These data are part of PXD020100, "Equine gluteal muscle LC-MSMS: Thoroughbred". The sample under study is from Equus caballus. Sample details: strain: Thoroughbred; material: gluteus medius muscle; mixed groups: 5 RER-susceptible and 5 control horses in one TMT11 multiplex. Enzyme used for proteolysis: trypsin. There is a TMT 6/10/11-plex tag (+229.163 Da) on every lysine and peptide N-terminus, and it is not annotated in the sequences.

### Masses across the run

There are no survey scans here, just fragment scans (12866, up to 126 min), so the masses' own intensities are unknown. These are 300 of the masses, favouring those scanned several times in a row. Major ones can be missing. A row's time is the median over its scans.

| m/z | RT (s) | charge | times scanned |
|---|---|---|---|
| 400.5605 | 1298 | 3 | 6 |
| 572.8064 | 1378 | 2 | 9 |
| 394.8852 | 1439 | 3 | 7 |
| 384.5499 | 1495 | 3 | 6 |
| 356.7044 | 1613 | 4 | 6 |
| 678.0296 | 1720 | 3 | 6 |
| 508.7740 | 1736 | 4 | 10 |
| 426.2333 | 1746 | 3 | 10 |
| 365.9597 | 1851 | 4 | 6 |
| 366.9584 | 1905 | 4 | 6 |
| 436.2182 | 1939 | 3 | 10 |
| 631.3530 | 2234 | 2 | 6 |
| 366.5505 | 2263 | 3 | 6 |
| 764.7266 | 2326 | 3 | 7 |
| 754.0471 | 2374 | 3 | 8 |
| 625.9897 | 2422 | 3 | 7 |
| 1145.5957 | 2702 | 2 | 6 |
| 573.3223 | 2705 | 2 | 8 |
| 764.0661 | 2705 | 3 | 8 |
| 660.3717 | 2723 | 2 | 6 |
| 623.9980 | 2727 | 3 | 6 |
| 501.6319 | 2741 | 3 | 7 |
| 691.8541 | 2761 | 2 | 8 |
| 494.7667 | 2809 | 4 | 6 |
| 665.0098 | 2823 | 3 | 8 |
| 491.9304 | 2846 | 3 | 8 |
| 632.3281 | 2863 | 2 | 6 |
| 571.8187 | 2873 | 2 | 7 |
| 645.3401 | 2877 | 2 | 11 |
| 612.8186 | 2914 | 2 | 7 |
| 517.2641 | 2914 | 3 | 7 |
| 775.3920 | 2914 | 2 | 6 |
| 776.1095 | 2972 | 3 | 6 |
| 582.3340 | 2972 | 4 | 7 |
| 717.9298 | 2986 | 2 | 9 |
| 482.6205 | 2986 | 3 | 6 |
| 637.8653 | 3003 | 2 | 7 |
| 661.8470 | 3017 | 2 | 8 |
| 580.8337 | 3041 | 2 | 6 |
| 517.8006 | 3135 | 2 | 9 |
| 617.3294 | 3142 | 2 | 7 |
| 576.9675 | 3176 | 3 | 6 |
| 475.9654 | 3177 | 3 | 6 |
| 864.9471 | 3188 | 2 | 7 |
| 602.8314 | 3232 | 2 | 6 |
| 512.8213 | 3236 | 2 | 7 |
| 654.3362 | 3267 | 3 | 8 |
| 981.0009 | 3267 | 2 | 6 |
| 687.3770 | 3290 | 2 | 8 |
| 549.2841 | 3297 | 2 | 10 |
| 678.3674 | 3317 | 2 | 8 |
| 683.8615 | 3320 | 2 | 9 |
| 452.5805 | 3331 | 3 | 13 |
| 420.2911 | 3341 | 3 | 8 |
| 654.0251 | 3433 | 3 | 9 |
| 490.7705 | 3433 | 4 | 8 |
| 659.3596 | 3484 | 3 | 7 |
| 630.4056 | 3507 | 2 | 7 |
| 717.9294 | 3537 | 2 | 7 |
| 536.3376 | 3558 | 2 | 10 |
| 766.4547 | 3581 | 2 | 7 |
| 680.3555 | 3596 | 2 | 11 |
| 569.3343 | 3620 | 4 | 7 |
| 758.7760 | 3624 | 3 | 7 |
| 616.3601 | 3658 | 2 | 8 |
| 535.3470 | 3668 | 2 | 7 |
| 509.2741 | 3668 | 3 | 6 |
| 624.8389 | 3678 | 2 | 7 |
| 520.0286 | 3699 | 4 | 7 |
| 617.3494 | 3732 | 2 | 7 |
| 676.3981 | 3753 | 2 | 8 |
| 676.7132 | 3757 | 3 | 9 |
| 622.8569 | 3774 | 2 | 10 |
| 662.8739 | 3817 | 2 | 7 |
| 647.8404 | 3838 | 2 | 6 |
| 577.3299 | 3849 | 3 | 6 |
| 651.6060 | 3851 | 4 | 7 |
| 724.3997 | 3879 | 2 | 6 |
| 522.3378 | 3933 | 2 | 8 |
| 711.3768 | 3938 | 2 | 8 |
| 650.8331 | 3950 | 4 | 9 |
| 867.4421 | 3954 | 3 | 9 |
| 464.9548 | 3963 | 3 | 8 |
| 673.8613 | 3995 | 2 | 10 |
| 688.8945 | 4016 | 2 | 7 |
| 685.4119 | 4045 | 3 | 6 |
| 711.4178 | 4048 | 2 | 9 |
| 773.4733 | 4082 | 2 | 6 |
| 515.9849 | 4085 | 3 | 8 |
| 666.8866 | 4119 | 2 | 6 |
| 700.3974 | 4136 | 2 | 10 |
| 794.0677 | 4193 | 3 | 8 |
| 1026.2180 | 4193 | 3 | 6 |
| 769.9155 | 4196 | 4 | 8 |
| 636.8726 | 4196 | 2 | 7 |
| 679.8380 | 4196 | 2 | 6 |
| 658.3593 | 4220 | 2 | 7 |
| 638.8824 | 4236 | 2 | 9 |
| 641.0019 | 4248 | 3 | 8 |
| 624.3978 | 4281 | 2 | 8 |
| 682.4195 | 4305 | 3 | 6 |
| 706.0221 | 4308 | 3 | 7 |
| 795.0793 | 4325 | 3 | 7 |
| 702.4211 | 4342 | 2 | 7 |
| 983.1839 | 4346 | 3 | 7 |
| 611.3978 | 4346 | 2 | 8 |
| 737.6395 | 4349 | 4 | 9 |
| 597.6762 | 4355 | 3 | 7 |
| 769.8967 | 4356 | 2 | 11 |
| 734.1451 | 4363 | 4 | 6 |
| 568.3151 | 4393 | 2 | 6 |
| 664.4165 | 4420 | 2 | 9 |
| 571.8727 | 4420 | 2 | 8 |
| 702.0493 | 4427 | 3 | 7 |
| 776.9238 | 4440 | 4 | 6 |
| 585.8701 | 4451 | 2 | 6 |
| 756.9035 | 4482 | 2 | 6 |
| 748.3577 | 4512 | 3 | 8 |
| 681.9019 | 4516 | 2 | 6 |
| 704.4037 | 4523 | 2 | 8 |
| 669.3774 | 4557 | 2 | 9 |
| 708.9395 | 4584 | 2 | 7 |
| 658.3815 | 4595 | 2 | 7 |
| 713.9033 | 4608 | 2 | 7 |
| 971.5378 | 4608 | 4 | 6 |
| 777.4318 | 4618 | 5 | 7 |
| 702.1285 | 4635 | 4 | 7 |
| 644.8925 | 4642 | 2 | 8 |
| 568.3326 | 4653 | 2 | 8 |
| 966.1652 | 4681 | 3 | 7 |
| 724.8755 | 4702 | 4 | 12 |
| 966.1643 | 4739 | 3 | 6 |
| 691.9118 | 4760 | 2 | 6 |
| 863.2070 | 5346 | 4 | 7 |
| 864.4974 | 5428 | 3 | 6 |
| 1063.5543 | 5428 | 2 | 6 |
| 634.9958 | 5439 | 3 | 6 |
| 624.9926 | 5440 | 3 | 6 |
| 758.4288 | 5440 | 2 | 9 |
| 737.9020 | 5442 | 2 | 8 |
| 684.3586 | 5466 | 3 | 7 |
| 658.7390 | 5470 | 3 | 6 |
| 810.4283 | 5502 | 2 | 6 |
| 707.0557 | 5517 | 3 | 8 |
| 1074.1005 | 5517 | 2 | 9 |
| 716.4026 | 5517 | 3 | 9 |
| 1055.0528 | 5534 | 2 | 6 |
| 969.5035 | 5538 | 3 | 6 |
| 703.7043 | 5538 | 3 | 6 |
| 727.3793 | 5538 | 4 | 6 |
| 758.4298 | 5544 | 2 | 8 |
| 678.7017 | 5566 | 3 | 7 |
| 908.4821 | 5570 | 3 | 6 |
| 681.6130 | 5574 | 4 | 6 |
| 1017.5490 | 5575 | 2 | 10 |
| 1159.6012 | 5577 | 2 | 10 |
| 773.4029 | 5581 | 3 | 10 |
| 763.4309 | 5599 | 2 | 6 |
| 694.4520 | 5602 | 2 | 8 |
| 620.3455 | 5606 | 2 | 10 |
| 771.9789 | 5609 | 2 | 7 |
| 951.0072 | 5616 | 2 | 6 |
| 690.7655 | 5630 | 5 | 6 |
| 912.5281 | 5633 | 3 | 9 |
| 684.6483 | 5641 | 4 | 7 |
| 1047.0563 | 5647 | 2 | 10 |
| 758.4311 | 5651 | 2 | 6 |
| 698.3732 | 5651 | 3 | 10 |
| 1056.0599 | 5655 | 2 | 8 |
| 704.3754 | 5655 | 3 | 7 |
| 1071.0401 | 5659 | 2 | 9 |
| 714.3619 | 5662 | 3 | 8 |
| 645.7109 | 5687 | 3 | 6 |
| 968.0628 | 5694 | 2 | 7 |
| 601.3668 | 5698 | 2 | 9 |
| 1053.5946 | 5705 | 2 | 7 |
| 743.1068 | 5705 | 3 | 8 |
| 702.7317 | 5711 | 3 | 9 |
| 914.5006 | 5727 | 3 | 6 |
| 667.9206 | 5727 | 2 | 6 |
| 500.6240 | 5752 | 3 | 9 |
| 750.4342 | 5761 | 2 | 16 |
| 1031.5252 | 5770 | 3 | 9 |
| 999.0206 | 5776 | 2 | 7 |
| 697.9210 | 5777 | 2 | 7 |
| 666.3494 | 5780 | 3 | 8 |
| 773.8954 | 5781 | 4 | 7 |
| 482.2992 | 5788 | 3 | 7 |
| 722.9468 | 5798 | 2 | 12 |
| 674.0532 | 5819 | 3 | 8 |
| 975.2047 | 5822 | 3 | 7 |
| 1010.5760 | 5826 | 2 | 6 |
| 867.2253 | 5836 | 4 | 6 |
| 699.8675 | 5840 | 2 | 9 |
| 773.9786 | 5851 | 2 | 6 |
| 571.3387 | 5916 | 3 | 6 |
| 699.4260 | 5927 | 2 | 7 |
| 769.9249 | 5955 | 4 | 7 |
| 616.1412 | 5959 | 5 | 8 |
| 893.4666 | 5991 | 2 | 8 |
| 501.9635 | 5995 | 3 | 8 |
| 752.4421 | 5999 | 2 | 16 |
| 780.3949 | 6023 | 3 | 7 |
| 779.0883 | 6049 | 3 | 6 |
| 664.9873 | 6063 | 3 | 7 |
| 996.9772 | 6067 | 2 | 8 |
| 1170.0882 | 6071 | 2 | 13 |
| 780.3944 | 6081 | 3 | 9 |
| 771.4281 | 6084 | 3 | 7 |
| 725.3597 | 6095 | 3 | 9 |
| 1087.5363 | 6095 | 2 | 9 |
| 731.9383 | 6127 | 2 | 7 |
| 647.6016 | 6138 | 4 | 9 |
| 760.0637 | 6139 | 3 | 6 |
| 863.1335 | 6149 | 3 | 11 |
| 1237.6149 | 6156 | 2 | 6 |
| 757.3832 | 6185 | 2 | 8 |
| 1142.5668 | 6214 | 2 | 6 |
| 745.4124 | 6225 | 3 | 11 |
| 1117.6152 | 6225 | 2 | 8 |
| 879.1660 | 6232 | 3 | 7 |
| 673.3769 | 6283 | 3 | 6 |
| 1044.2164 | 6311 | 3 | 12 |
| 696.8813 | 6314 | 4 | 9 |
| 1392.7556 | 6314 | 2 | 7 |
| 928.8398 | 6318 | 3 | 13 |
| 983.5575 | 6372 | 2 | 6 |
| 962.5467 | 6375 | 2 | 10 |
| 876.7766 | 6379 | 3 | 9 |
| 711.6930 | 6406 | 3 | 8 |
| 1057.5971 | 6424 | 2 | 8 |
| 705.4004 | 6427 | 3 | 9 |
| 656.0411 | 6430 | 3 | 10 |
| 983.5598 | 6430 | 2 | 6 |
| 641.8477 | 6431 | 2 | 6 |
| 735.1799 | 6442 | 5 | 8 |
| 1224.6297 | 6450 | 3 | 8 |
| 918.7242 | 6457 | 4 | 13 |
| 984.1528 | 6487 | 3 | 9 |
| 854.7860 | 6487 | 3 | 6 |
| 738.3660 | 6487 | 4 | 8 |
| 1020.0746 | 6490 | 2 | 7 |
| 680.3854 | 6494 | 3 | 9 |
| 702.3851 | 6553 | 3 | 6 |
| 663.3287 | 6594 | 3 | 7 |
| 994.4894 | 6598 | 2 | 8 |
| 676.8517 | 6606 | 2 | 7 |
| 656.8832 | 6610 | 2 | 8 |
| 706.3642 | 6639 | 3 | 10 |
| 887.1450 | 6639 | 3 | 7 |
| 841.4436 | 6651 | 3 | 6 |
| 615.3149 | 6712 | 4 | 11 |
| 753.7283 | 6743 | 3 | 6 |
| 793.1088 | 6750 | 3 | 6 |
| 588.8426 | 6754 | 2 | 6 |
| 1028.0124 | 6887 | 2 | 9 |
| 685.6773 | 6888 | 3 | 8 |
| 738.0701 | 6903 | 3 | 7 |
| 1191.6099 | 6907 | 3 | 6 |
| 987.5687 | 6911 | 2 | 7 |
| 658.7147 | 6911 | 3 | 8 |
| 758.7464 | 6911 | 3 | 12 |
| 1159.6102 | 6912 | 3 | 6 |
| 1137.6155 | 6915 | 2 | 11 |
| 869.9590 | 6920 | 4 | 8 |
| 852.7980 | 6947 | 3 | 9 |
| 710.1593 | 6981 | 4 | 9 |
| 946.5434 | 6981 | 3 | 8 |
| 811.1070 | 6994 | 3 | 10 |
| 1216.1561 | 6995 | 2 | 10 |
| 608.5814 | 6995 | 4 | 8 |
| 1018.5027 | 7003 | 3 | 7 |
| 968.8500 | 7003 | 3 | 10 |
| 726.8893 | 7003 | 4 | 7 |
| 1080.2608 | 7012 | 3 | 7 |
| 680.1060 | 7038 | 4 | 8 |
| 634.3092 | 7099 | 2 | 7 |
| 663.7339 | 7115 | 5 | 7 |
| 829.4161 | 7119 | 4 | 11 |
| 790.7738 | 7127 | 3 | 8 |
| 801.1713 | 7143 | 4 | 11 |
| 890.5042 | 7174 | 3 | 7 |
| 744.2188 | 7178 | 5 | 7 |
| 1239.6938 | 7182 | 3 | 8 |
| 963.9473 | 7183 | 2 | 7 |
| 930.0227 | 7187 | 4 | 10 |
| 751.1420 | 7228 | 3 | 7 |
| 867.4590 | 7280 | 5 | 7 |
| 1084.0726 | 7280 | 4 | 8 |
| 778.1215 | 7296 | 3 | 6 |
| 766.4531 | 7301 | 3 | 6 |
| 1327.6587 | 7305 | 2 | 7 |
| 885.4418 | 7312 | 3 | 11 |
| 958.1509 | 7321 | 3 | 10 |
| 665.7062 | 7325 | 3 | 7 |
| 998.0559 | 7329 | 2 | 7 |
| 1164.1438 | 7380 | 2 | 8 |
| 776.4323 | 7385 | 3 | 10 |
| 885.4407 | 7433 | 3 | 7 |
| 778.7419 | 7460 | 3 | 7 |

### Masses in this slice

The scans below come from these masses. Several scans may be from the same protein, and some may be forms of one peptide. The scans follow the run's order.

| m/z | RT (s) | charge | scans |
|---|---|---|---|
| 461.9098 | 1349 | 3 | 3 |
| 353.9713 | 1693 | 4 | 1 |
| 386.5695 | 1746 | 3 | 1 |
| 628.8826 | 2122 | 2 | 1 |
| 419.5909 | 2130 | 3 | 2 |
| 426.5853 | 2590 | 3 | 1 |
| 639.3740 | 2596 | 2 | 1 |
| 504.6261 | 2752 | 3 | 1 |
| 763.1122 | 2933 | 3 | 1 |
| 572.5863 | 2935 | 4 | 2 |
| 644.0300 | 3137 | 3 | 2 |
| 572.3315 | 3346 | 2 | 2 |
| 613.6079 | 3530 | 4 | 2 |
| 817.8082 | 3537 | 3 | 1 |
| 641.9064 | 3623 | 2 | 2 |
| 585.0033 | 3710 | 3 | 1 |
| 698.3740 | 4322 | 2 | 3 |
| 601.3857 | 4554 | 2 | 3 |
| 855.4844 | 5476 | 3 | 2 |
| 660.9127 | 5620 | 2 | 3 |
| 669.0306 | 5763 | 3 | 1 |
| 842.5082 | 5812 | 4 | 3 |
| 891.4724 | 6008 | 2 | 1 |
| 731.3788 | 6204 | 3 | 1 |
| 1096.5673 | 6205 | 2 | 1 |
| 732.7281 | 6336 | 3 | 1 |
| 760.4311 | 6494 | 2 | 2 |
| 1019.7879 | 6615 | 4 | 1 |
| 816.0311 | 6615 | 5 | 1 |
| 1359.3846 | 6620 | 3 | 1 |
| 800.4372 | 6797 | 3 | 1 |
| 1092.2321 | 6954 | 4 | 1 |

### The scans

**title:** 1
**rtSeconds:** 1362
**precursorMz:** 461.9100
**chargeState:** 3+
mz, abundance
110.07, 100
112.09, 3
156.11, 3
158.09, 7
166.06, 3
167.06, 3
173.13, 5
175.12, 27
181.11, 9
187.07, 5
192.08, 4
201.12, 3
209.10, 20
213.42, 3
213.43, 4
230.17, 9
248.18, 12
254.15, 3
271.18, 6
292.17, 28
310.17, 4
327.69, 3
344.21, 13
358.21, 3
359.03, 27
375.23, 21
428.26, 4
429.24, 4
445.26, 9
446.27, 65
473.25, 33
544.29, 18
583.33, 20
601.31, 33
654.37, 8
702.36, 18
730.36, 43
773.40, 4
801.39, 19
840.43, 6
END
Candidate sequences: {"NEAGEAHASIR": 0.99}
Matched peaks:
- 175.12: y1
- 375.23: y3
- 446.27: y4
- 583.33: y5
- 292.17: y5++
- 654.37: y6
- 327.69: y6++
- 840.43: y8
- 344.21: b1
- 473.25: b2
- 544.29: b3
- 601.31: b4
- 730.36: b5
- 801.39: b6
- 158.09: y1-NH3
- 271.18: y2-NH3
- 358.21: y3-NH3
- 428.26: y4-H2O
- 429.24: y4-NH3
- 445.26: a2
- 702.36: a5
- 773.40: a6
- 173.13: SI-CO internal
- 181.11: AH-CO internal
- 187.07: GE internal
- 201.12: SI internal
- 209.10: AH internal
- 110.07: H immonium
- 112.09: R-NH3 immonium
- 230.17: cleaved tag

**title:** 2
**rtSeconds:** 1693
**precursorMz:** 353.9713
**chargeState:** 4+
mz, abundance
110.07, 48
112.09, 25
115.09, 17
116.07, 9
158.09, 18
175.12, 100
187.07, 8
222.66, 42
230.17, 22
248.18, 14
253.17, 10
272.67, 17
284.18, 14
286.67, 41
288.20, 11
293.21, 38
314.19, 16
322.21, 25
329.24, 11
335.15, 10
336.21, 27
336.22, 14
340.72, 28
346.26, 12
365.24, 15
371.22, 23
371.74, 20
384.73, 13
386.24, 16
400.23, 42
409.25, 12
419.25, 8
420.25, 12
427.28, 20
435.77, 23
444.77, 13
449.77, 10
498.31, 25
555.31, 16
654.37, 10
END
Candidate sequences: {"VRGEAGVALRR": 0.99}
Matched peaks:
- 175.12: y1
- 222.66: y3++
- 336.22: y6++
- 371.74: y7++
- 329.24: b1
- 336.21: b4++
- 400.23: b6++
- 449.77: b7++
- 158.09: y1-NH3
- 314.19: y2-NH3
- 427.28: y3-NH3
- 498.31: y4-NH3
- 654.37: b4-NH3
- 187.07: GE internal
- 112.09: R-NH3 immonium
- 230.17: cleaved tag

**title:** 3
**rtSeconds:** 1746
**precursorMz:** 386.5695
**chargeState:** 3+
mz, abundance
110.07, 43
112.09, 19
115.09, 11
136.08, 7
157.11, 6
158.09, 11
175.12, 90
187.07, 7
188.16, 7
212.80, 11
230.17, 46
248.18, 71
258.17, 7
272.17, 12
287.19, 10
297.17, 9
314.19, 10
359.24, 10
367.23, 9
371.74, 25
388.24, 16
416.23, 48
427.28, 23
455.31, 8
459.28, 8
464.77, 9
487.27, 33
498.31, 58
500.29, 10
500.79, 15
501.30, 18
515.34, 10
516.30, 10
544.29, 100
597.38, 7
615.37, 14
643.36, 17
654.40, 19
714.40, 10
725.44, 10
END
Candidate sequences: {"GEAGVALRR": 0.99}
Matched peaks:
- 175.12: y1
- 515.34: y4
- 258.17: y4++
- 371.74: y7++
- 287.19: b1
- 416.23: b2
- 487.27: b3
- 544.29: b4
- 643.36: b5
- 714.40: b6
- 157.11: y1-H2O
- 158.09: y1-NH3
- 314.19: y2-NH3
- 427.28: y3-NH3
- 498.31: y4-NH3
- 597.38: y5-NH3
- 654.40: y6-NH3
- 725.44: y7-NH3
- 388.24: a2
- 459.28: a3
- 516.30: a4
- 615.37: a5
- 112.09: R-NH3 immonium
- 230.17: cleaved tag

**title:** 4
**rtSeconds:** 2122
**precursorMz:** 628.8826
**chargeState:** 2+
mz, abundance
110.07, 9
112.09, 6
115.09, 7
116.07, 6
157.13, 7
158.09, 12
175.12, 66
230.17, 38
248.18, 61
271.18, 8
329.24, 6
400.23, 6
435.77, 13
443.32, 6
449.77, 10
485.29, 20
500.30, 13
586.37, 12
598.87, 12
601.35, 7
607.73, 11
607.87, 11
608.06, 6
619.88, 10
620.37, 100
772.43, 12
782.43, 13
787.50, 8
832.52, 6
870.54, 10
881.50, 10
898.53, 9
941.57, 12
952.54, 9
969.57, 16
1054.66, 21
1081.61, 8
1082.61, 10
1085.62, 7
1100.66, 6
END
Against scan 2, the neutral mass is about 156.11 Da lighter. Shared peaks include scan 2's b1, b6++, b7++ and y1.
Candidate sequences: {"VRGEAGVALR": 0.99}
Matched peaks:
- 175.12: y1
- 586.37: y6
- 772.43: y8
- 329.24: b1
- 400.23: b6++
- 898.53: b7
- 449.77: b7++
- 969.57: b8
- 485.29: b8++
- 158.09: y1-NH3
- 271.18: y2-NH3
- 782.43: b6-NH3
- 881.50: b7-NH3
- 952.54: b8-NH3
- 870.54: a7
- 941.57: a8
- 619.88: p-H2O++
- 620.37: p-NH3++
- 112.09: R-NH3 immonium
- 230.17: cleaved tag

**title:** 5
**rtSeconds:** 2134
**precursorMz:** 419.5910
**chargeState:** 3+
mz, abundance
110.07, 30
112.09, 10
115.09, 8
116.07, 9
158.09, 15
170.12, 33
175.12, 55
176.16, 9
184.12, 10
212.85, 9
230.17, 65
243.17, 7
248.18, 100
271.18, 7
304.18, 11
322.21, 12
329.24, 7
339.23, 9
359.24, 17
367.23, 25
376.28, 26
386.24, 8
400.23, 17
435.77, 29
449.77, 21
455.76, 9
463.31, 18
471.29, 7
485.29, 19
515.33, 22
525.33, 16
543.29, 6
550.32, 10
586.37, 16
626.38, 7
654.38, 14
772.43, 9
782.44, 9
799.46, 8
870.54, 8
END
Same neutral mass as scan 4, in a different charge state and at about the same time. The peaks in common include that scan's b1, b6++, b7++, b8++, y1, y6 and y8.
Candidate sequences: {"VRGEAGVALR": 0.99}
Matched peaks:
- 175.12: y1
- 359.24: y3
- 515.33: y5
- 586.37: y6
- 772.43: y8
- 329.24: b1
- 243.17: b2++
- 799.46: b6
- 400.23: b6++
- 449.77: b7++
- 485.29: b8++
- 158.09: y1-NH3
- 271.18: y2-NH3
- 455.76: y9-H2O++
- 525.33: b3-NH3
- 654.38: b4-NH3
- 782.44: b6-NH3
- 112.09: R-NH3 immonium
- 230.17: cleaved tag

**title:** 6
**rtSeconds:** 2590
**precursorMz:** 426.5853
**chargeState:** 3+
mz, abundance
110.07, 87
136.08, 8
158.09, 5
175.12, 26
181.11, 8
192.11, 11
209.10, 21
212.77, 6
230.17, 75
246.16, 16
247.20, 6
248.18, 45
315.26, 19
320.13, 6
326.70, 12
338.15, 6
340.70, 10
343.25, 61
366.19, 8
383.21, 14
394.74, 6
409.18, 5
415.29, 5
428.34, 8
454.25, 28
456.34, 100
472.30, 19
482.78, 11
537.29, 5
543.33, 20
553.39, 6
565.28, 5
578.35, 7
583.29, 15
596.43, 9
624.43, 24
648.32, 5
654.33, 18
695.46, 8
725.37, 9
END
Candidate sequences: {"LLPAAEAHAR": 0.99}
Matched peaks:
- 175.12: y1
- 246.16: y2
- 383.21: y3
- 192.11: y3++
- 454.25: y4
- 583.29: y5
- 654.33: y6
- 725.37: y7
- 343.25: b1
- 456.34: b2
- 553.39: b3
- 624.43: b4
- 695.46: b5
- 158.09: y1-NH3
- 366.19: y3-NH3
- 565.28: y5-H2O
- 315.26: a1
- 428.34: a2
- 596.43: a4
- 181.11: AH-CO internal
- 209.10: AH internal
- 320.13: EAH-H2O internal
- 338.15: EAH internal
- 409.18: AEAH internal
- 110.07: H immonium
- 230.17: cleaved tag

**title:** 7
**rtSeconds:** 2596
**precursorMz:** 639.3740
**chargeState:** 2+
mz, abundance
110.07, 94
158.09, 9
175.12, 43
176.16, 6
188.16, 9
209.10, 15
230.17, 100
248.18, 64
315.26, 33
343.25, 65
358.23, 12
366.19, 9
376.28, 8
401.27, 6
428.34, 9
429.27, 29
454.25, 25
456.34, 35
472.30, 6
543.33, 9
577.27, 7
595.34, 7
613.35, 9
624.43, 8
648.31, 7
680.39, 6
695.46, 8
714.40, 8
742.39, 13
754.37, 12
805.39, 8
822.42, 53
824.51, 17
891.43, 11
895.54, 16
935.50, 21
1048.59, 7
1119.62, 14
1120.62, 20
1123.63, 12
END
The same neutral mass as scan 6, at another charge and at about the same time. Recurring here: that scan's b1, b2, b4, b5, y1 and y4.
Candidate sequences: {"LLPAAEAHAR": 0.99}
Matched peaks:
- 175.12: y1
- 454.25: y4
- 822.42: y8
- 935.50: y9
- 343.25: b1
- 456.34: b2
- 624.43: b4
- 695.46: b5
- 824.51: b6
- 895.54: b7
- 158.09: y1-NH3
- 366.19: y3-NH3
- 805.39: y8-NH3
- 315.26: a1
- 428.34: a2
- 209.10: AH internal
- 577.27: PAAEAH internal
- 110.07: H immonium
- 230.17: cleaved tag

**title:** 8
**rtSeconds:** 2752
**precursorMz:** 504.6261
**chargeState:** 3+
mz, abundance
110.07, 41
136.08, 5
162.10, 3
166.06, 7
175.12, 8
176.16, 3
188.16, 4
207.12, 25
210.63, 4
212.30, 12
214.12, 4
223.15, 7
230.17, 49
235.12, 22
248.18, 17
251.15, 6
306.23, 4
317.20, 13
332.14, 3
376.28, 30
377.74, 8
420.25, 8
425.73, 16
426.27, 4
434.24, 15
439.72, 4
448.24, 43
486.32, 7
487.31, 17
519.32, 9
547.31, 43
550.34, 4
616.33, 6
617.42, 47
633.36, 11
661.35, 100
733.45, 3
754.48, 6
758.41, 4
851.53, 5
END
Candidate sequences: {"SMVNPHIQK": 0.99}
Matched peaks:
- 376.28: y1
- 617.42: y3
- 754.48: y4
- 377.74: y4++
- 851.53: y5
- 426.27: y5++
- 317.20: b1
- 448.24: b2
- 547.31: b3
- 661.35: b4
- 758.41: b5
- 486.32: y2-H2O
- 487.31: y2-NH3
- 439.72: b6-NH3++
- 420.25: a2
- 519.32: a3
- 633.36: a4
- 207.12: PH-CO internal
- 214.12: VN internal
- 223.15: HI-CO internal
- 235.12: PH internal
- 251.15: HI internal
- 110.07: H immonium
- 230.17: cleaved tag

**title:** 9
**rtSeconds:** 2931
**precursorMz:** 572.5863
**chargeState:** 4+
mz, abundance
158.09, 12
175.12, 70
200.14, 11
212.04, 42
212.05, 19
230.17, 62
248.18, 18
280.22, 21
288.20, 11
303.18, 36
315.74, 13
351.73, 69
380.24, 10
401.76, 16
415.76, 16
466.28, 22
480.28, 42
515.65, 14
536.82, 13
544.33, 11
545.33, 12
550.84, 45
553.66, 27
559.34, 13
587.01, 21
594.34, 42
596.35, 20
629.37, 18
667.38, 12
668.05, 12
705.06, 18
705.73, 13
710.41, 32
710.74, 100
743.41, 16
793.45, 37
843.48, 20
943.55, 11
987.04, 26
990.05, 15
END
Candidate sequences: {"KDGAEIDKNQVNIR": 0.99}
Matched peaks:
- 175.12: y1
- 288.20: y2
- 629.37: y5
- 743.41: y6
- 550.84: y7++
- 793.45: y12++
- 351.73: b2++
- 380.24: b3++
- 415.76: b4++
- 480.28: b5++
- 536.82: b6++
- 594.34: b7++
- 515.65: b8+++
- 553.66: b9+++
- 596.35: b10+++
- 943.55: b11++
- 667.38: b12+++
- 158.09: y1-NH3
- 230.17: cleaved tag

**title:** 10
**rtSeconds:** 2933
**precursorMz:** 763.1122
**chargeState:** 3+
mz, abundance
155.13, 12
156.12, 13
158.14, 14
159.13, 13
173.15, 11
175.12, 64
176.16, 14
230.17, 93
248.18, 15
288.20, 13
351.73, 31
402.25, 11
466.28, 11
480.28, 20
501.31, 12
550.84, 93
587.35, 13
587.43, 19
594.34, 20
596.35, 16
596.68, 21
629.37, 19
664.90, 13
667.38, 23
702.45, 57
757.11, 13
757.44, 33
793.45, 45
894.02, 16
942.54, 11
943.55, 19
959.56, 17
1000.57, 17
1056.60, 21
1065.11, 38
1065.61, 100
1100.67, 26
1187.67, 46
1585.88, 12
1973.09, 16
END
The same neutral mass as scan 9, in a different charge state and at about the same time. The peaks in common include that scan's b5++, b7++, b11++, y1, y2, y5, y7++ and y12++.
Candidate sequences: {"KDGAEIDKNQVNIR": 0.99}
Matched peaks:
- 175.12: y1
- 288.20: y2
- 402.25: y3
- 501.31: y4
- 629.37: y5
- 1100.67: y7
- 550.84: y7++
- 664.90: y9++
- 1585.88: y12
- 793.45: y12++
- 587.43: b1
- 702.45: b2
- 351.73: b2++
- 959.56: b5
- 480.28: b5++
- 1187.67: b7
- 594.34: b7++
- 894.02: b10++
- 943.55: b11++
- 1000.57: b12++
- 757.11: p-H2O+++
- 757.44: p-NH3+++
- 230.17: cleaved tag

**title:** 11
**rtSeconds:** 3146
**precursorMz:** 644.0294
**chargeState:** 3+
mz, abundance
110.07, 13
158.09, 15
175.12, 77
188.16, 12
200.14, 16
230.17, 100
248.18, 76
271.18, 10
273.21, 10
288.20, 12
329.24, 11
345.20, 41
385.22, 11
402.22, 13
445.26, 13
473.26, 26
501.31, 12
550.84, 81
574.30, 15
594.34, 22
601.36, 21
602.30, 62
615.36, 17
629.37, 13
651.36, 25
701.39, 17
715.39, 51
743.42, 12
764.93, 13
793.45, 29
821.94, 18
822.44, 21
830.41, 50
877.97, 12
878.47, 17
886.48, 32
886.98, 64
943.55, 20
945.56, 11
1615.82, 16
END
Relative to scan 10, this peptide measures about 357.25 Da lighter. The peaks in common include scan 10's y1, y2, y4, y5, y7++ and y12++. Shifted by that mass, divided by the ion's charge: that scan's b2 to 345.20 (b1 here), b5 to 602.30 (b4 here), b7 to 830.41 (b6 here), b11++ to 764.93 (b10++ here), b12++ to 821.94 (b11++ here).
Candidate sequences: {"DGAEIDKNQVNIR": 0.99}
Matched peaks:
- 175.12: y1
- 288.20: y2
- 501.31: y4
- 629.37: y5
- 743.42: y6
- 550.84: y7++
- 793.45: y12++
- 345.20: b1
- 402.22: b2
- 473.26: b3
- 602.30: b4
- 715.39: b5
- 830.41: b6
- 594.34: b7++
- 651.36: b8++
- 764.93: b10++
- 821.94: b11++
- 158.09: y1-NH3
- 271.18: y2-NH3
- 385.22: y3-NH3
- 445.26: a3
- 574.30: a4
- 230.17: cleaved tag
- 822.44: b11++ M+1

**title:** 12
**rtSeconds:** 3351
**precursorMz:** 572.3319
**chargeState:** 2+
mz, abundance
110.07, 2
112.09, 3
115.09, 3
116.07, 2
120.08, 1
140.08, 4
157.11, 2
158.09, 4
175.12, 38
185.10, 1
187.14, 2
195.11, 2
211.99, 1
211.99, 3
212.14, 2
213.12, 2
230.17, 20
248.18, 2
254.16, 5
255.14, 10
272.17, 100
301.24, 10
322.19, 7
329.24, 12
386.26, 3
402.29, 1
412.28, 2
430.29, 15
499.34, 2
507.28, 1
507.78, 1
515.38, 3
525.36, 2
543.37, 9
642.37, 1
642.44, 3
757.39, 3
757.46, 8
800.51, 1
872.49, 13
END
Candidate sequences: {"VTIVDDPR": 0.99}
Matched peaks:
- 175.12: y1
- 272.17: y2
- 329.24: b1
- 430.29: b2
- 543.37: b3
- 642.44: b4
- 757.46: b5
- 872.49: b6
- 157.11: y1-H2O
- 158.09: y1-NH3
- 254.16: y2-H2O
- 255.14: y2-NH3
- 412.28: b2-H2O
- 525.36: b3-H2O
- 301.24: a1
- 402.29: a2
- 515.38: a3
- 112.09: R-NH3 immonium
- 230.17: cleaved tag

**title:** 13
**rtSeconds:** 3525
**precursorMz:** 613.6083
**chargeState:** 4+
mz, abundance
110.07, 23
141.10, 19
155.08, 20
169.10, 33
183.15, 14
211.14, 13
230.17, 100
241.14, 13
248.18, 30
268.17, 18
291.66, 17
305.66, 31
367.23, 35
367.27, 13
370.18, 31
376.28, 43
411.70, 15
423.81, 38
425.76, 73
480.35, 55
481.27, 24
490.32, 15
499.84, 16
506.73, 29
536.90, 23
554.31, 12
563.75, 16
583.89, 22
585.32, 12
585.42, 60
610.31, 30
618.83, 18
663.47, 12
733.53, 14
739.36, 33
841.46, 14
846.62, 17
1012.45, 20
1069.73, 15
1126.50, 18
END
Candidate sequences: {"HNEETGDNVGPLIIKK": 0.99}
Matched peaks:
- 376.28: y1
- 733.53: y2
- 367.27: y2++
- 846.62: y3
- 423.81: y3++
- 480.35: y4++
- 536.90: y5++
- 585.42: y6++
- 663.47: y8++
- 367.23: b1
- 481.27: b2
- 241.14: b2++
- 610.31: b3
- 305.66: b3++
- 739.36: b4
- 370.18: b4++
- 1012.45: b7
- 506.73: b7++
- 1126.50: b8
- 563.75: b8++
- 411.70: b5-H2O++
- 155.08: GP internal
- 183.15: PL-CO internal
- 211.14: PL internal
- 268.17: GPL internal
- 110.07: H immonium
- 230.17: cleaved tag

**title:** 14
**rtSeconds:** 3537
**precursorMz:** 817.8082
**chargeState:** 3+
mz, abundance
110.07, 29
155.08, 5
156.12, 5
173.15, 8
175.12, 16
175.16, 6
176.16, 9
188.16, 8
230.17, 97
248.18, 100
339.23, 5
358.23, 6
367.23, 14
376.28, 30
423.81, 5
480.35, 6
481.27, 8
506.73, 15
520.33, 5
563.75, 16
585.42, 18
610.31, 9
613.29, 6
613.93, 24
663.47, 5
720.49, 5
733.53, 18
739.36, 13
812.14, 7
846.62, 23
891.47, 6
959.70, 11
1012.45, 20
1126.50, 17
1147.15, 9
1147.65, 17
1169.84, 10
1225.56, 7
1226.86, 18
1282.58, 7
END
Same neutral mass as scan 13, at another charge and at about the same time. Shared peaks include scan 13's b8++, y1, y2, y3, y3++, y4++, y6++ and y8++.
Candidate sequences: {"HNEETGDNVGPLIIKK": 0.99}
Matched peaks:
- 376.28: y1
- 733.53: y2
- 846.62: y3
- 423.81: y3++
- 959.70: y4
- 480.35: y4++
- 1169.84: y6
- 585.42: y6++
- 1226.86: y7
- 613.93: y7++
- 663.47: y8++
- 720.49: y9++
- 367.23: b1
- 481.27: b2
- 610.31: b3
- 739.36: b4
- 1012.45: b7
- 506.73: b7++
- 1126.50: b8
- 563.75: b8++
- 1225.56: b9
- 613.29: b9++
- 1282.58: b10
- 339.23: a1
- 812.14: p-NH3+++
- 155.08: GP internal
- 110.07: H immonium
- 230.17: cleaved tag

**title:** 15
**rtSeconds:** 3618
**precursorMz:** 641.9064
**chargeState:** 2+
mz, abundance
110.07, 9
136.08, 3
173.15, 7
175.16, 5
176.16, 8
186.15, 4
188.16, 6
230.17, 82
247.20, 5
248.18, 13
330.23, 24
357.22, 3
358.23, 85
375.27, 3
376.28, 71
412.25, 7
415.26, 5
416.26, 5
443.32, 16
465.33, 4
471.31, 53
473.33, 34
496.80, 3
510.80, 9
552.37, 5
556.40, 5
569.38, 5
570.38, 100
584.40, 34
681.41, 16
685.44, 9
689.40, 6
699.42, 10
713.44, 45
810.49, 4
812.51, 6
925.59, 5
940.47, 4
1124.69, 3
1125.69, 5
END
Candidate sequences: {"QIIEPPK": 0.99}
Matched peaks:
- 376.28: y1
- 473.33: y2
- 570.38: y3
- 699.42: y4
- 812.51: y5
- 925.59: y6
- 358.23: b1
- 471.31: b2
- 584.40: b3
- 713.44: b4
- 810.49: b5
- 552.37: y3-H2O
- 681.41: y4-H2O
- 330.23: a1
- 443.32: a2
- 556.40: a3
- 685.44: a4
- 230.17: cleaved tag

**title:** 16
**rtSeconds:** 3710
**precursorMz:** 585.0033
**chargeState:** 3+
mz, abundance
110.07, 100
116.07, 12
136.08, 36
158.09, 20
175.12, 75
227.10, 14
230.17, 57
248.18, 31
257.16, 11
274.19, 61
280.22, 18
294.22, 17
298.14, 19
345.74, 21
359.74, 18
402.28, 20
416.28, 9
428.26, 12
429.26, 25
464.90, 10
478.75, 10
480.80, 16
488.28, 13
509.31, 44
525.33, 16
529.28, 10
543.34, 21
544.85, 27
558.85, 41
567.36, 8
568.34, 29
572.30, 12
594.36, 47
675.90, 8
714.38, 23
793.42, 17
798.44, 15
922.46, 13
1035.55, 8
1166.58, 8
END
Candidate sequences: {"KMIEGVAYEVR": 0.99}
Matched peaks:
- 175.12: y1
- 274.19: y2
- 793.42: y7
- 922.46: y8
- 1035.55: y9
- 1166.58: y10
- 294.22: b1++
- 359.74: b2++
- 416.28: b3++
- 480.80: b4++
- 509.31: b5++
- 558.85: b6++
- 594.36: b7++
- 675.90: b8++
- 158.09: y1-NH3
- 257.16: y2-NH3
- 136.08: Y immonium
- 230.17: cleaved tag

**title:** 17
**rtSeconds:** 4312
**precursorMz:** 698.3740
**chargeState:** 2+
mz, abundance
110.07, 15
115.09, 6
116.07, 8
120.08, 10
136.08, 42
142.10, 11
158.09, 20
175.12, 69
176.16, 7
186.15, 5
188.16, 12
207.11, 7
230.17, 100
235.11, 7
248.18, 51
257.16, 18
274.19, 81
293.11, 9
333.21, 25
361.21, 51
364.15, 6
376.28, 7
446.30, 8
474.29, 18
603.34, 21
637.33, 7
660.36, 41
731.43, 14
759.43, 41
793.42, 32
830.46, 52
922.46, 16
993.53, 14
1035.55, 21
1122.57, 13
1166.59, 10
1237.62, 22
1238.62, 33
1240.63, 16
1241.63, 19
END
Against scan 16, the neutral mass is about 357.25 Da lighter. Shared peaks include that scan's y1, y2, y7, y8 and y9.
Candidate sequences: {"MIEGVAYEVR": 0.99}
Matched peaks:
- 175.12: y1
- 274.19: y2
- 637.33: y5
- 793.42: y7
- 922.46: y8
- 1035.55: y9
- 361.21: b1
- 474.29: b2
- 603.34: b3
- 660.36: b4
- 759.43: b5
- 830.46: b6
- 993.53: b7
- 1122.57: b8
- 158.09: y1-NH3
- 257.16: y2-NH3
- 333.21: a1
- 446.30: a2
- 731.43: a5
- 207.11: AY-CO internal
- 235.11: AY internal
- 293.11: YE internal
- 364.15: AYE internal
- 136.08: Y immonium
- 230.17: cleaved tag

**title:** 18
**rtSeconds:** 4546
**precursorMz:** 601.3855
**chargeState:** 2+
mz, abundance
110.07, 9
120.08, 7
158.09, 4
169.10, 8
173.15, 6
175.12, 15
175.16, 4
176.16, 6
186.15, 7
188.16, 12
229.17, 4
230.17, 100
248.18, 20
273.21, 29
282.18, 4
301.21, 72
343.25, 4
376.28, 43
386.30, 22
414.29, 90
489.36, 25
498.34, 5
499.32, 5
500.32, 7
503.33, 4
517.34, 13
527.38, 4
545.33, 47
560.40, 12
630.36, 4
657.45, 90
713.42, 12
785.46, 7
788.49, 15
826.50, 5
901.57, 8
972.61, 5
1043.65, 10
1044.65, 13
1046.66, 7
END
Candidate sequences: {"ALMPALK": 0.99}
Matched peaks:
- 376.28: y1
- 489.36: y2
- 560.40: y3
- 657.45: y4
- 788.49: y5
- 901.57: y6
- 301.21: b1
- 414.29: b2
- 545.33: b3
- 713.42: b5
- 826.50: b6
- 273.21: a1
- 386.30: a2
- 517.34: a3
- 169.10: PA internal
- 282.18: PAL internal
- 230.17: cleaved tag

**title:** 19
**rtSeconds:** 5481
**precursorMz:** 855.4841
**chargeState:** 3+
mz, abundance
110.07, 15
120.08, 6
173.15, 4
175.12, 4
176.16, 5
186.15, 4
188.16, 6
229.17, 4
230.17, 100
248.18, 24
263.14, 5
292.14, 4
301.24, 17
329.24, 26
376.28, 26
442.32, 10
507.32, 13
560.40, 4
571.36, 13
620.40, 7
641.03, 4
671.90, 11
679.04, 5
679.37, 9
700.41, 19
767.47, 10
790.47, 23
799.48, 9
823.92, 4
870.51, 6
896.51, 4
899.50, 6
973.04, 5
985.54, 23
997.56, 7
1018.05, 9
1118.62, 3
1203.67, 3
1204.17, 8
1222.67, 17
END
Candidate sequences: {"VLEEVADKPQTEFLMK": 0.99}
Matched peaks:
- 376.28: y1
- 507.32: y2
- 620.40: y3
- 767.47: y4
- 896.51: y5
- 997.56: y6
- 1222.67: y8
- 790.47: y9++
- 1118.62: y15++
- 329.24: b1
- 442.32: b2
- 571.36: b3
- 700.41: b4
- 799.48: b5
- 870.51: b6
- 985.54: b7
- 671.90: b8++
- 899.50: b12++
- 973.04: b13++
- 301.24: a1
- 120.08: F immonium
- 230.17: cleaved tag

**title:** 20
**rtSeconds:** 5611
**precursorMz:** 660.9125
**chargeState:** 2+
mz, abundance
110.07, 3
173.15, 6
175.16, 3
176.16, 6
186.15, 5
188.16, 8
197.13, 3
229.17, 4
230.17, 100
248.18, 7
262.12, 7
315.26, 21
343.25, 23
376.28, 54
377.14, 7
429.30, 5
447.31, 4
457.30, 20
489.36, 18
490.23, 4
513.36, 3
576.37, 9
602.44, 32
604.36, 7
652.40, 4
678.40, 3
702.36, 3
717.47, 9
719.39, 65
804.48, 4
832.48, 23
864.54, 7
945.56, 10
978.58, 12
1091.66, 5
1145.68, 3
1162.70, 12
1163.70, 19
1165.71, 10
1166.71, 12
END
Candidate sequences: {"LNFDLIK": 0.99}
Matched peaks:
- 376.28: y1
- 489.36: y2
- 602.44: y3
- 717.47: y4
- 864.54: y5
- 978.58: y6
- 343.25: b1
- 457.30: b2
- 604.36: b3
- 719.39: b4
- 832.48: b5
- 945.56: b6
- 702.36: b4-NH3
- 315.26: a1
- 429.30: a2
- 576.37: a3
- 804.48: a5
- 652.40: p-NH3++
- 262.12: NF internal
- 377.14: NFD internal
- 490.23: NFDL internal
- 230.17: cleaved tag

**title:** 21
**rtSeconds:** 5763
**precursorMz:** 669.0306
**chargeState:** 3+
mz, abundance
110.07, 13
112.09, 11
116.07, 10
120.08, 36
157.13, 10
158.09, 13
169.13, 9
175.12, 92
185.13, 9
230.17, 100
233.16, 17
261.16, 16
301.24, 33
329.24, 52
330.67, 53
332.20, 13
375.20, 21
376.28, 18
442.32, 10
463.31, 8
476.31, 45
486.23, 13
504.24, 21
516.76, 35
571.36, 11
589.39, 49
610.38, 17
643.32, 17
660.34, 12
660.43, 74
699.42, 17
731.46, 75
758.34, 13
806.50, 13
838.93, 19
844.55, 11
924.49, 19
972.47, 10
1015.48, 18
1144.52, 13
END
Candidate sequences: {"VFLAALEGSLDREAER": 0.99}
Matched peaks:
- 175.12: y1
- 375.20: y3
- 504.24: y4
- 660.34: y5
- 330.67: y5++
- 516.76: y9++
- 838.93: y15++
- 329.24: b1
- 476.31: b2
- 589.39: b3
- 660.43: b4
- 731.46: b5
- 844.55: b6
- 158.09: y1-NH3
- 486.23: y4-H2O
- 643.32: y5-NH3
- 758.34: y6-NH3
- 1015.48: y9-NH3
- 1144.52: y10-NH3
- 301.24: a1
- 157.13: LA-CO internal
- 185.13: LA internal
- 233.16: FL-CO internal
- 261.16: FL internal
- 332.20: FLA internal
- 112.09: R-NH3 immonium
- 120.08: F immonium
- 230.17: cleaved tag

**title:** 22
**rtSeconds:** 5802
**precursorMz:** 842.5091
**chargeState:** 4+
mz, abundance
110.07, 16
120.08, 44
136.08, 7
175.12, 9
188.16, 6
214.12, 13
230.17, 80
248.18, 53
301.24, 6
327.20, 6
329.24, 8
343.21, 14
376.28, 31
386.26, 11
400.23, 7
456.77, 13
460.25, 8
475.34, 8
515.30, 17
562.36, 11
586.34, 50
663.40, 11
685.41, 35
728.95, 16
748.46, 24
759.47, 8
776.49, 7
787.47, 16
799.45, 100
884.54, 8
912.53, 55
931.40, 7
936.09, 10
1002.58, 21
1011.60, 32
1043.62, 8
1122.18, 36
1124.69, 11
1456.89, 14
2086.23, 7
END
Candidate sequences: {"VGEAVNLVIPFQGKPKPELTWK": 0.99}
Matched peaks:
- 376.28: y1
- 562.36: y2
- 663.40: y3
- 776.49: y4
- 1002.58: y6
- 1456.89: y8
- 728.95: y8++
- 936.09: y10++
- 1122.18: y13++
- 748.46: y13+++
- 329.24: b1
- 386.26: b2
- 515.30: b3
- 586.34: b4
- 685.41: b5
- 799.45: b6
- 912.53: b7
- 1011.60: b8
- 1124.69: b9
- 301.24: a1
- 884.54: a7
- 214.12: VN internal
- 327.20: VNL internal
- 787.47: PFQGK internal
- 120.08: F immonium
- 230.17: cleaved tag

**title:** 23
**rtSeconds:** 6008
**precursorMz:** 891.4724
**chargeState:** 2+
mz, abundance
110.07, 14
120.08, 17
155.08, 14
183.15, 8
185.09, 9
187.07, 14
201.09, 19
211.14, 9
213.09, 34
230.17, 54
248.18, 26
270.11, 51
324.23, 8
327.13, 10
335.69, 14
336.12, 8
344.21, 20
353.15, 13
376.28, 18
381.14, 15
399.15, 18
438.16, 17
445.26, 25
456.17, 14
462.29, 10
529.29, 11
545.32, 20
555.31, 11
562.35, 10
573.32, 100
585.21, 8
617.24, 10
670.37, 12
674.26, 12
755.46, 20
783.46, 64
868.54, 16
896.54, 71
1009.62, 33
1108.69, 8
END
Candidate sequences: {"NTQPLLLVGPDGEEA": 0.99}
Matched peaks:
- 617.24: y6
- 674.26: y7
- 344.21: b1
- 445.26: b2
- 573.32: b3
- 670.37: b4
- 783.46: b5
- 896.54: b6
- 1009.62: b7
- 1108.69: b8
- 201.09: y2-H2O
- 555.31: b3-H2O
- 545.32: a3
- 755.46: a5
- 868.54: a6
- 155.08: GP internal
- 183.15: PL-CO internal
- 185.09: PD-CO internal
- 187.07: GE internal
- 211.14: PL internal
- 213.09: PD internal
- 270.11: GPD internal
- 324.23: PLL internal
- 327.13: GPDG internal
- 399.15: PDGE internal
- 230.17: cleaved tag

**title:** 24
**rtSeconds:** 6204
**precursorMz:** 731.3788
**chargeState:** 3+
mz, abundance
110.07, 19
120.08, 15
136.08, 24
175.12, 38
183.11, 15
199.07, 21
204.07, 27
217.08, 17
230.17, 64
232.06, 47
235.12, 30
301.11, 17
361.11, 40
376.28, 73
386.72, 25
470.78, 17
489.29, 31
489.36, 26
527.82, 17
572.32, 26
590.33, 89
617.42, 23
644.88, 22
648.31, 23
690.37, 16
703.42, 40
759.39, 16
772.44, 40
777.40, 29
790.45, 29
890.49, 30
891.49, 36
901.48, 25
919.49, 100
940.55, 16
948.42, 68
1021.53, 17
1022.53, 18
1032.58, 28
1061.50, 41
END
Candidate sequences: {"TSATISELVIGNEYYFR": 0.99}
Matched peaks:
- 175.12: y1
- 648.31: y4
- 948.42: y7
- 1061.50: y8
- 489.29: b3
- 590.33: b4
- 703.42: b5
- 790.45: b6
- 919.49: b7
- 1032.58: b8
- 572.32: b4-H2O
- 772.44: b6-H2O
- 901.48: b7-H2O
- 199.07: SE-H2O internal
- 217.08: SE internal
- 301.11: GNE internal
- 120.08: F immonium
- 136.08: Y immonium
- 230.17: cleaved tag

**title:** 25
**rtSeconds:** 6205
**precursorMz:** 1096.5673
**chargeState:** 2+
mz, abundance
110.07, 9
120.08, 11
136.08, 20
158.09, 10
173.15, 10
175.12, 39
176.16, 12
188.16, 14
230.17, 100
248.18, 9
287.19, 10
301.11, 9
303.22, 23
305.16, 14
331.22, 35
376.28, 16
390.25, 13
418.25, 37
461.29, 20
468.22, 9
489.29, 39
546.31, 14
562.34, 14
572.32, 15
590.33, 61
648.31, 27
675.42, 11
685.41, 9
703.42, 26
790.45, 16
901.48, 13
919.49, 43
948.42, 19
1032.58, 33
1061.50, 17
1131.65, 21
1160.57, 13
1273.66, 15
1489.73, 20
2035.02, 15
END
Same neutral mass as scan 24, at another charge and at about the same time. Recurring here: that scan's b5, b6, b7, b8, y1, y4, y7 and y8.
Candidate sequences: {"TSATISELVIGNEYYFR": 0.99}
Matched peaks:
- 175.12: y1
- 648.31: y4
- 948.42: y7
- 1061.50: y8
- 1160.57: y9
- 1273.66: y10
- 1489.73: y12
- 331.22: b1
- 418.25: b2
- 489.29: b3
- 590.33: b4
- 703.42: b5
- 790.45: b6
- 919.49: b7
- 1032.58: b8
- 1131.65: b9
- 158.09: y1-NH3
- 305.16: y2-NH3
- 468.22: y3-NH3
- 572.32: b4-H2O
- 685.41: b5-H2O
- 901.48: b7-H2O
- 303.22: a1
- 390.25: a2
- 461.29: a3
- 562.34: a4
- 675.42: a5
- 301.11: GNE internal
- 120.08: F immonium
- 136.08: Y immonium
- 230.17: cleaved tag

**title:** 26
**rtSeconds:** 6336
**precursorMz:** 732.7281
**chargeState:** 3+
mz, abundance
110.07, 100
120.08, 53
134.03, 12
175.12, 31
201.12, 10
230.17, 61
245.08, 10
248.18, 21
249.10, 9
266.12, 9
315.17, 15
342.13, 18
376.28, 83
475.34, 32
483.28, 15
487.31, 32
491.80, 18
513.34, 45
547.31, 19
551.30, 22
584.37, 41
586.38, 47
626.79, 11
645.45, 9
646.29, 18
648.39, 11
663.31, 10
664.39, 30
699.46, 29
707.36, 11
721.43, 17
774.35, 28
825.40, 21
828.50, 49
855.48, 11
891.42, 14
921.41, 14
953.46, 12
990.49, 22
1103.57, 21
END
Candidate sequences: {"SVAVLEHQLVEVEEMVR": 0.99}
Matched peaks:
- 175.12: y1
- 663.31: y5
- 891.42: y7
- 990.49: y8
- 1103.57: y9
- 487.31: b3
- 586.38: b4
- 699.46: b5
- 828.50: b6
- 483.28: b7++
- 547.31: b8++
- 646.29: y5-NH3
- 110.07: H immonium
- 230.17: cleaved tag

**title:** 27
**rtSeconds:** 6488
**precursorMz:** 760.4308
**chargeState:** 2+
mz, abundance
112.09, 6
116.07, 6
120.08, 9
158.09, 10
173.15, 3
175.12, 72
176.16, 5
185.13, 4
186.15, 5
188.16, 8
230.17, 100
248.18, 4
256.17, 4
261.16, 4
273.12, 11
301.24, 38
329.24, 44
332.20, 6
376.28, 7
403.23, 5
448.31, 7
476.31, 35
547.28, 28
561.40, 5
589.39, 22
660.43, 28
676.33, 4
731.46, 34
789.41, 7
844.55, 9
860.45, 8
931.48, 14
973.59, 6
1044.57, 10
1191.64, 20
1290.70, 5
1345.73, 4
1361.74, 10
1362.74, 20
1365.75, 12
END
Compared with scan 21, the neutral mass is about 485.22 Da lighter. Shared peaks include that scan's b1, b2, b3, b4, b5, b6 and y1.
Candidate sequences: {"VFLAALEGSLDR": 0.99}
Matched peaks:
- 175.12: y1
- 403.23: y3
- 547.28: y5
- 676.33: y6
- 789.41: y7
- 860.45: y8
- 931.48: y9
- 1044.57: y10
- 1191.64: y11
- 329.24: b1
- 476.31: b2
- 589.39: b3
- 660.43: b4
- 731.46: b5
- 844.55: b6
- 973.59: b7
- 158.09: y1-NH3
- 273.12: y2-NH3
- 301.24: a1
- 448.31: a2
- 561.40: a3
- 185.13: LA internal
- 256.17: LAA internal
- 261.16: FL internal
- 332.20: FLA internal
- 112.09: R-NH3 immonium
- 120.08: F immonium
- 230.17: cleaved tag

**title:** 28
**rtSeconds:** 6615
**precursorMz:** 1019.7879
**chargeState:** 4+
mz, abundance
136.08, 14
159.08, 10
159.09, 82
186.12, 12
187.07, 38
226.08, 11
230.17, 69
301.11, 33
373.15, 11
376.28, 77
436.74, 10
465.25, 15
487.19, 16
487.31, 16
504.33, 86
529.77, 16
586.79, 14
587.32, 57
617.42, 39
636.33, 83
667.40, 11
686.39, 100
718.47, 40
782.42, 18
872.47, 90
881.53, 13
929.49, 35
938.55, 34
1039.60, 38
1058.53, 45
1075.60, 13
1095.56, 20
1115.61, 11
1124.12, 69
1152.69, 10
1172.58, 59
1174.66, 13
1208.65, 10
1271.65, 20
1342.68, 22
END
Candidate sequences: {"IEDVWGENVALSWTPPKDDGNAAITGYTIQK": 0.99}
Matched peaks:
- 376.28: y1
- 504.33: y2
- 617.42: y3
- 718.47: y4
- 881.53: y5
- 938.55: y6
- 1039.60: y7
- 1152.69: y8
- 1075.60: y16++
- 1124.12: y17++
- 1174.66: y18++
- 587.32: b3
- 686.39: b4
- 872.47: b5
- 929.49: b6
- 1058.53: b7
- 1172.58: b8
- 1271.65: b9
- 1342.68: b10
- 487.31: y2-NH3
- 1115.61: y17-NH3++
- 159.08: TG internal
- 187.07: GE internal
- 301.11: GEN internal
- 373.15: WGE internal
- 487.19: WGEN internal
- 667.40: PPKD internal
- 782.42: PPKDD internal
- 136.08: Y immonium
- 159.09: W immonium
- 230.17: cleaved tag

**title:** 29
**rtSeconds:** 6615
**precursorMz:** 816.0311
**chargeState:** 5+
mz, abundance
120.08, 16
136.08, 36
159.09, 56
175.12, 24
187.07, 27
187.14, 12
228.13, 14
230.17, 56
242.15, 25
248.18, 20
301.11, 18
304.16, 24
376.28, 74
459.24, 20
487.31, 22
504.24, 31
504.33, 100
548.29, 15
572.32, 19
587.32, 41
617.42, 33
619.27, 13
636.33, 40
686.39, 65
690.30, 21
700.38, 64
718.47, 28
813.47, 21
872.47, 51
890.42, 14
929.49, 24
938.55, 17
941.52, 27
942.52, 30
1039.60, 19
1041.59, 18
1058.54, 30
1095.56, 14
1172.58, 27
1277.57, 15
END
The same neutral mass as scan 28, in a different charge state and at about the same time. The peaks in common include that scan's b7, b8, y1, y2, y3, y4, y6 and y7.
Candidate sequences: {"IEDVWGENVALSWTPPKDDGNAAITGYTIQK": 0.90}
Matched peaks:
- 376.28: y1
- 504.33: y2
- 617.42: y3
- 718.47: y4
- 938.55: y6
- 1039.60: y7
- 587.32: b3
- 686.39: b4
- 872.47: b5
- 929.49: b6
- 1058.54: b7
- 1172.58: b8
- 487.31: y2-NH3
- 187.07: GE internal
- 242.15: IQ internal
- 301.11: GEN internal
- 136.08: Y immonium
- 159.09: W immonium
- 230.17: cleaved tag
Probably co-isolated: NDLQLQVQAEADSLADAEER, 3+, precursor 815.40. Ions: y1 175.12, y2 304.16, b2 459.24, y4 504.24, b3 572.32, y5 619.27, y6 690.30, b4 700.38, b5 813.47, y8 890.42, b6 941.52

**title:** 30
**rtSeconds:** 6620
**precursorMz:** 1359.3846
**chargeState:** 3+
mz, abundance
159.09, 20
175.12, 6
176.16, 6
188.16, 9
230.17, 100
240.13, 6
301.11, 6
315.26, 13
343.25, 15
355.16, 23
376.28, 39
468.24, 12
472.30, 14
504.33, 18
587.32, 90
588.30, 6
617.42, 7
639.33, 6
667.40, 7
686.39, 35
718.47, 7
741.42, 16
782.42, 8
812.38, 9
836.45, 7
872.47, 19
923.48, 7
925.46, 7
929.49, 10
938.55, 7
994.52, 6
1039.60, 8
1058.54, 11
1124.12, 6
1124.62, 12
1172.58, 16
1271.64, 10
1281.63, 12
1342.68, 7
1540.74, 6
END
The same neutral mass as scan 28, at another charge and at about the same time. Shared peaks include scan 28's b10, y1, y2, y3, y4, y6, y7 and y17++.
Candidate sequences: {"IEDVWGENVALSWTPPKDDGNAAITGYTIQK": 0.99}
Matched peaks:
- 376.28: y1
- 504.33: y2
- 617.42: y3
- 718.47: y4
- 938.55: y6
- 1039.60: y7
- 1124.12: y17++
- 343.25: b1
- 472.30: b2
- 587.32: b3
- 686.39: b4
- 872.47: b5
- 929.49: b6
- 1058.54: b7
- 1172.58: b8
- 1271.64: b9
- 1342.68: b10
- 315.26: a1
- 301.11: GEN internal
- 667.40: PPKD internal
- 782.42: PPKDD internal
- 159.09: W immonium
- 230.17: cleaved tag
- 1124.62: y17++ M+1

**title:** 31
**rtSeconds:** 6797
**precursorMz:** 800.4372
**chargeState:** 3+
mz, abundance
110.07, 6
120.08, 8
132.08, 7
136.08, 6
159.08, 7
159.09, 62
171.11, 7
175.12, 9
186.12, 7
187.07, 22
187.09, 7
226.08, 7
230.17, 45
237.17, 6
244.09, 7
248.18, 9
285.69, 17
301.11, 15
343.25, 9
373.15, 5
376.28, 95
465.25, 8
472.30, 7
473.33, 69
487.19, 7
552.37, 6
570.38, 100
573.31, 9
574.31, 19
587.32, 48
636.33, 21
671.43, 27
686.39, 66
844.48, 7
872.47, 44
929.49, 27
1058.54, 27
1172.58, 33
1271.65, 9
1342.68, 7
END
Relative to scan 29, this peptide measures about 1676.83 Da lighter. Shared peaks include that scan's b3, b4, b5, b6, b7, b8 and y1.
Candidate sequences: {"IEDVWGENVALSWTPPK": 0.99}
Matched peaks:
- 376.28: y1
- 473.33: y2
- 237.17: y2++
- 570.38: y3
- 285.69: y3++
- 671.43: y4
- 343.25: b1
- 472.30: b2
- 587.32: b3
- 686.39: b4
- 872.47: b5
- 929.49: b6
- 1058.54: b7
- 1172.58: b8
- 1271.65: b9
- 1342.68: b10
- 552.37: y3-H2O
- 844.48: a5
- 159.08: GE-CO internal
- 171.11: VA internal
- 187.07: GE internal
- 226.08: EN-H2O internal
- 244.09: EN internal
- 301.11: GEN internal
- 373.15: WGE internal
- 487.19: WGEN internal
- 159.09: W immonium
- 230.17: cleaved tag

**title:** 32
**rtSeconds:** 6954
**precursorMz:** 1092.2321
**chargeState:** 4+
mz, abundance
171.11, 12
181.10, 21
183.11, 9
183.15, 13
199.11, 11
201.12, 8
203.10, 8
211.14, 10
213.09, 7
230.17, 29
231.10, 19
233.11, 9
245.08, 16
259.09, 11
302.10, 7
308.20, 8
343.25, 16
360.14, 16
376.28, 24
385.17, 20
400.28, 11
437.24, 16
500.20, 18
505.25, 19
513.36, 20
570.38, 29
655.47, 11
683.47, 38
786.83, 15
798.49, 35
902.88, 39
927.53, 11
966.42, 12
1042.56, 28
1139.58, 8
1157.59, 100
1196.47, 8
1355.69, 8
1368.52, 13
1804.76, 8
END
Candidate sequences: {"LGLGIDEDDPTADDSSAAVTEEMPPLEGDDDTSRMEEVD": 0.90}
Matched peaks:
- 233.11: y2
- 966.42: y8
- 1196.47: y10
- 1368.52: y12
- 1804.76: y16
- 902.88: y16++
- 343.25: b1
- 400.28: b2
- 513.36: b3
- 570.38: b4
- 683.47: b5
- 798.49: b6
- 927.53: b7
- 1042.56: b8
- 1157.59: b9
- 1355.69: b11
- 1139.58: b9-H2O
- 655.47: a5
- 171.11: GL internal
- 181.10: PT-H2O internal
- 183.11: VT-H2O internal
- 183.15: PL-CO internal
- 199.11: PT internal
- 201.12: VT internal
- 203.10: TE-CO internal
- 211.14: PL internal
- 213.09: DP internal
- 231.10: TE internal
- 245.08: DE internal
- 259.09: EE internal
- 302.10: ADD internal
- 308.20: PPL internal
- 360.14: TEE internal
- 385.17: DPTA internal
- 437.24: PPLE internal
- 500.20: PTADD internal
- 230.17: cleaved tag

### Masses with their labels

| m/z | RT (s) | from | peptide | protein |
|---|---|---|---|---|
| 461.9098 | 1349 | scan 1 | NEAGEAHASIR | MYBPC1 |
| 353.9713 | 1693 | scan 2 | VRGEAGVALRR | TRIM72 |
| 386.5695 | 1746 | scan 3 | GEAGVALRR | TRIM72 |
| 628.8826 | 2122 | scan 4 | VRGEAGVALR | TRIM72 |
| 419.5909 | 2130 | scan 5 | VRGEAGVALR | TRIM72 |
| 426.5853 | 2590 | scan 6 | LLPAAEAHAR | TRIM72 |
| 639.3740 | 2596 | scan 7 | LLPAAEAHAR | TRIM72 |
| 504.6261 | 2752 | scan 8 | SMVNPHIQK | CDGSH iron sulfur domain-containing protein-like protein (K9K462) |
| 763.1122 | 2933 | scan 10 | KDGAEIDKNQVNIR | MYBPC1 |
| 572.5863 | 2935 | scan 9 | KDGAEIDKNQVNIR | MYBPC1 |
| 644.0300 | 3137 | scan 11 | DGAEIDKNQVNIR | MYBPC1 |
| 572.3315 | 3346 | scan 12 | VTIVDDPR | MYBPC1 |
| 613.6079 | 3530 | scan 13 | HNEETGDNVGPLIIKK | CDGSH iron sulfur domain-containing protein-like protein (K9K462) |
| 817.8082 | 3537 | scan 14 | HNEETGDNVGPLIIKK | CDGSH iron sulfur domain-containing protein-like protein (K9K462) |
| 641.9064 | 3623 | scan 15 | QIIEPPK | MYBPC1 |
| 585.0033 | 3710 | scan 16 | KMIEGVAYEVR | MYBPC1 |
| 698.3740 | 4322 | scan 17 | MIEGVAYEVR | MYBPC1 |
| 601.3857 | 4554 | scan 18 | ALMPALK | TRIM72 |
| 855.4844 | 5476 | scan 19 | VLEEVADKPQTEFLMK | TRIM72 |
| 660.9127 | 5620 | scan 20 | LNFDLIK | MYBPC1 |
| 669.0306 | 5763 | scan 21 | VFLAALEGSLDREAER | TRIM72 |
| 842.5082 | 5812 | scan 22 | VGEAVNLVIPFQGKPKPELTWK | MYBPC1 |
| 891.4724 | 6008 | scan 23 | NTQPLLLVGPDGEEA | TRIM72 |
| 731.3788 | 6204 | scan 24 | TSATISELVIGNEYYFR | MYBPC1 |
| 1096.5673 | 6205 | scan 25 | TSATISELVIGNEYYFR | MYBPC1 |
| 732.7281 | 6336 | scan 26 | SVAVLEHQLVEVEEMVR | TRIM72 |
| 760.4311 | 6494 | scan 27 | VFLAALEGSLDR | TRIM72 |
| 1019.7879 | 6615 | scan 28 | IEDVWGENVALSWTPPKDDGNAAITGYTIQK | MYBPC1 |
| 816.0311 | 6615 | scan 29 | IEDVWGENVALSWTPPKDDGNAAITGYTIQK | MYBPC1 |
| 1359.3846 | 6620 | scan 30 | IEDVWGENVALSWTPPKDDGNAAITGYTIQK | MYBPC1 |
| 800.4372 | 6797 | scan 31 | IEDVWGENVALSWTPPK | MYBPC1 |
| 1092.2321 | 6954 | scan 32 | LGLGIDEDDPTADDSSAAVTEEMPPLEGDDDTSRMEEVD | HSP90AA1 |

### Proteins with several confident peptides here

- Scans 1, 9, 10, 11, 12, 15, 16, 17, 20, 22, 24, 25, 28, 29, 30 and 31: 12 peptides of Myosin-binding protein C, slow-type (MYBPC1, A0A3Q2L3W6). These scans cover residues 640-650, 706-712, 720-730, 851-857, 872-907, 959-989, 1007-1023 and 1104-1111 of its 1189 residues.
- Scans 2, 3, 4, 5, 6, 7, 18, 19, 21, 23, 26 and 27: 10 peptides of Tripartite motif-containing protein 72 (TRIM72, A0A5F5PUG7). These scans cover residues 119-128, 150-166, 181-207, 225-240, 283-289 and 463-477 of its 477 residues.
- Scans 8, 13 and 14: 2 peptides of CDGSH iron sulfur domain-containing protein-like protein (K9K462). These scans cover residues 41-49 and 88-103 of its 106 residues.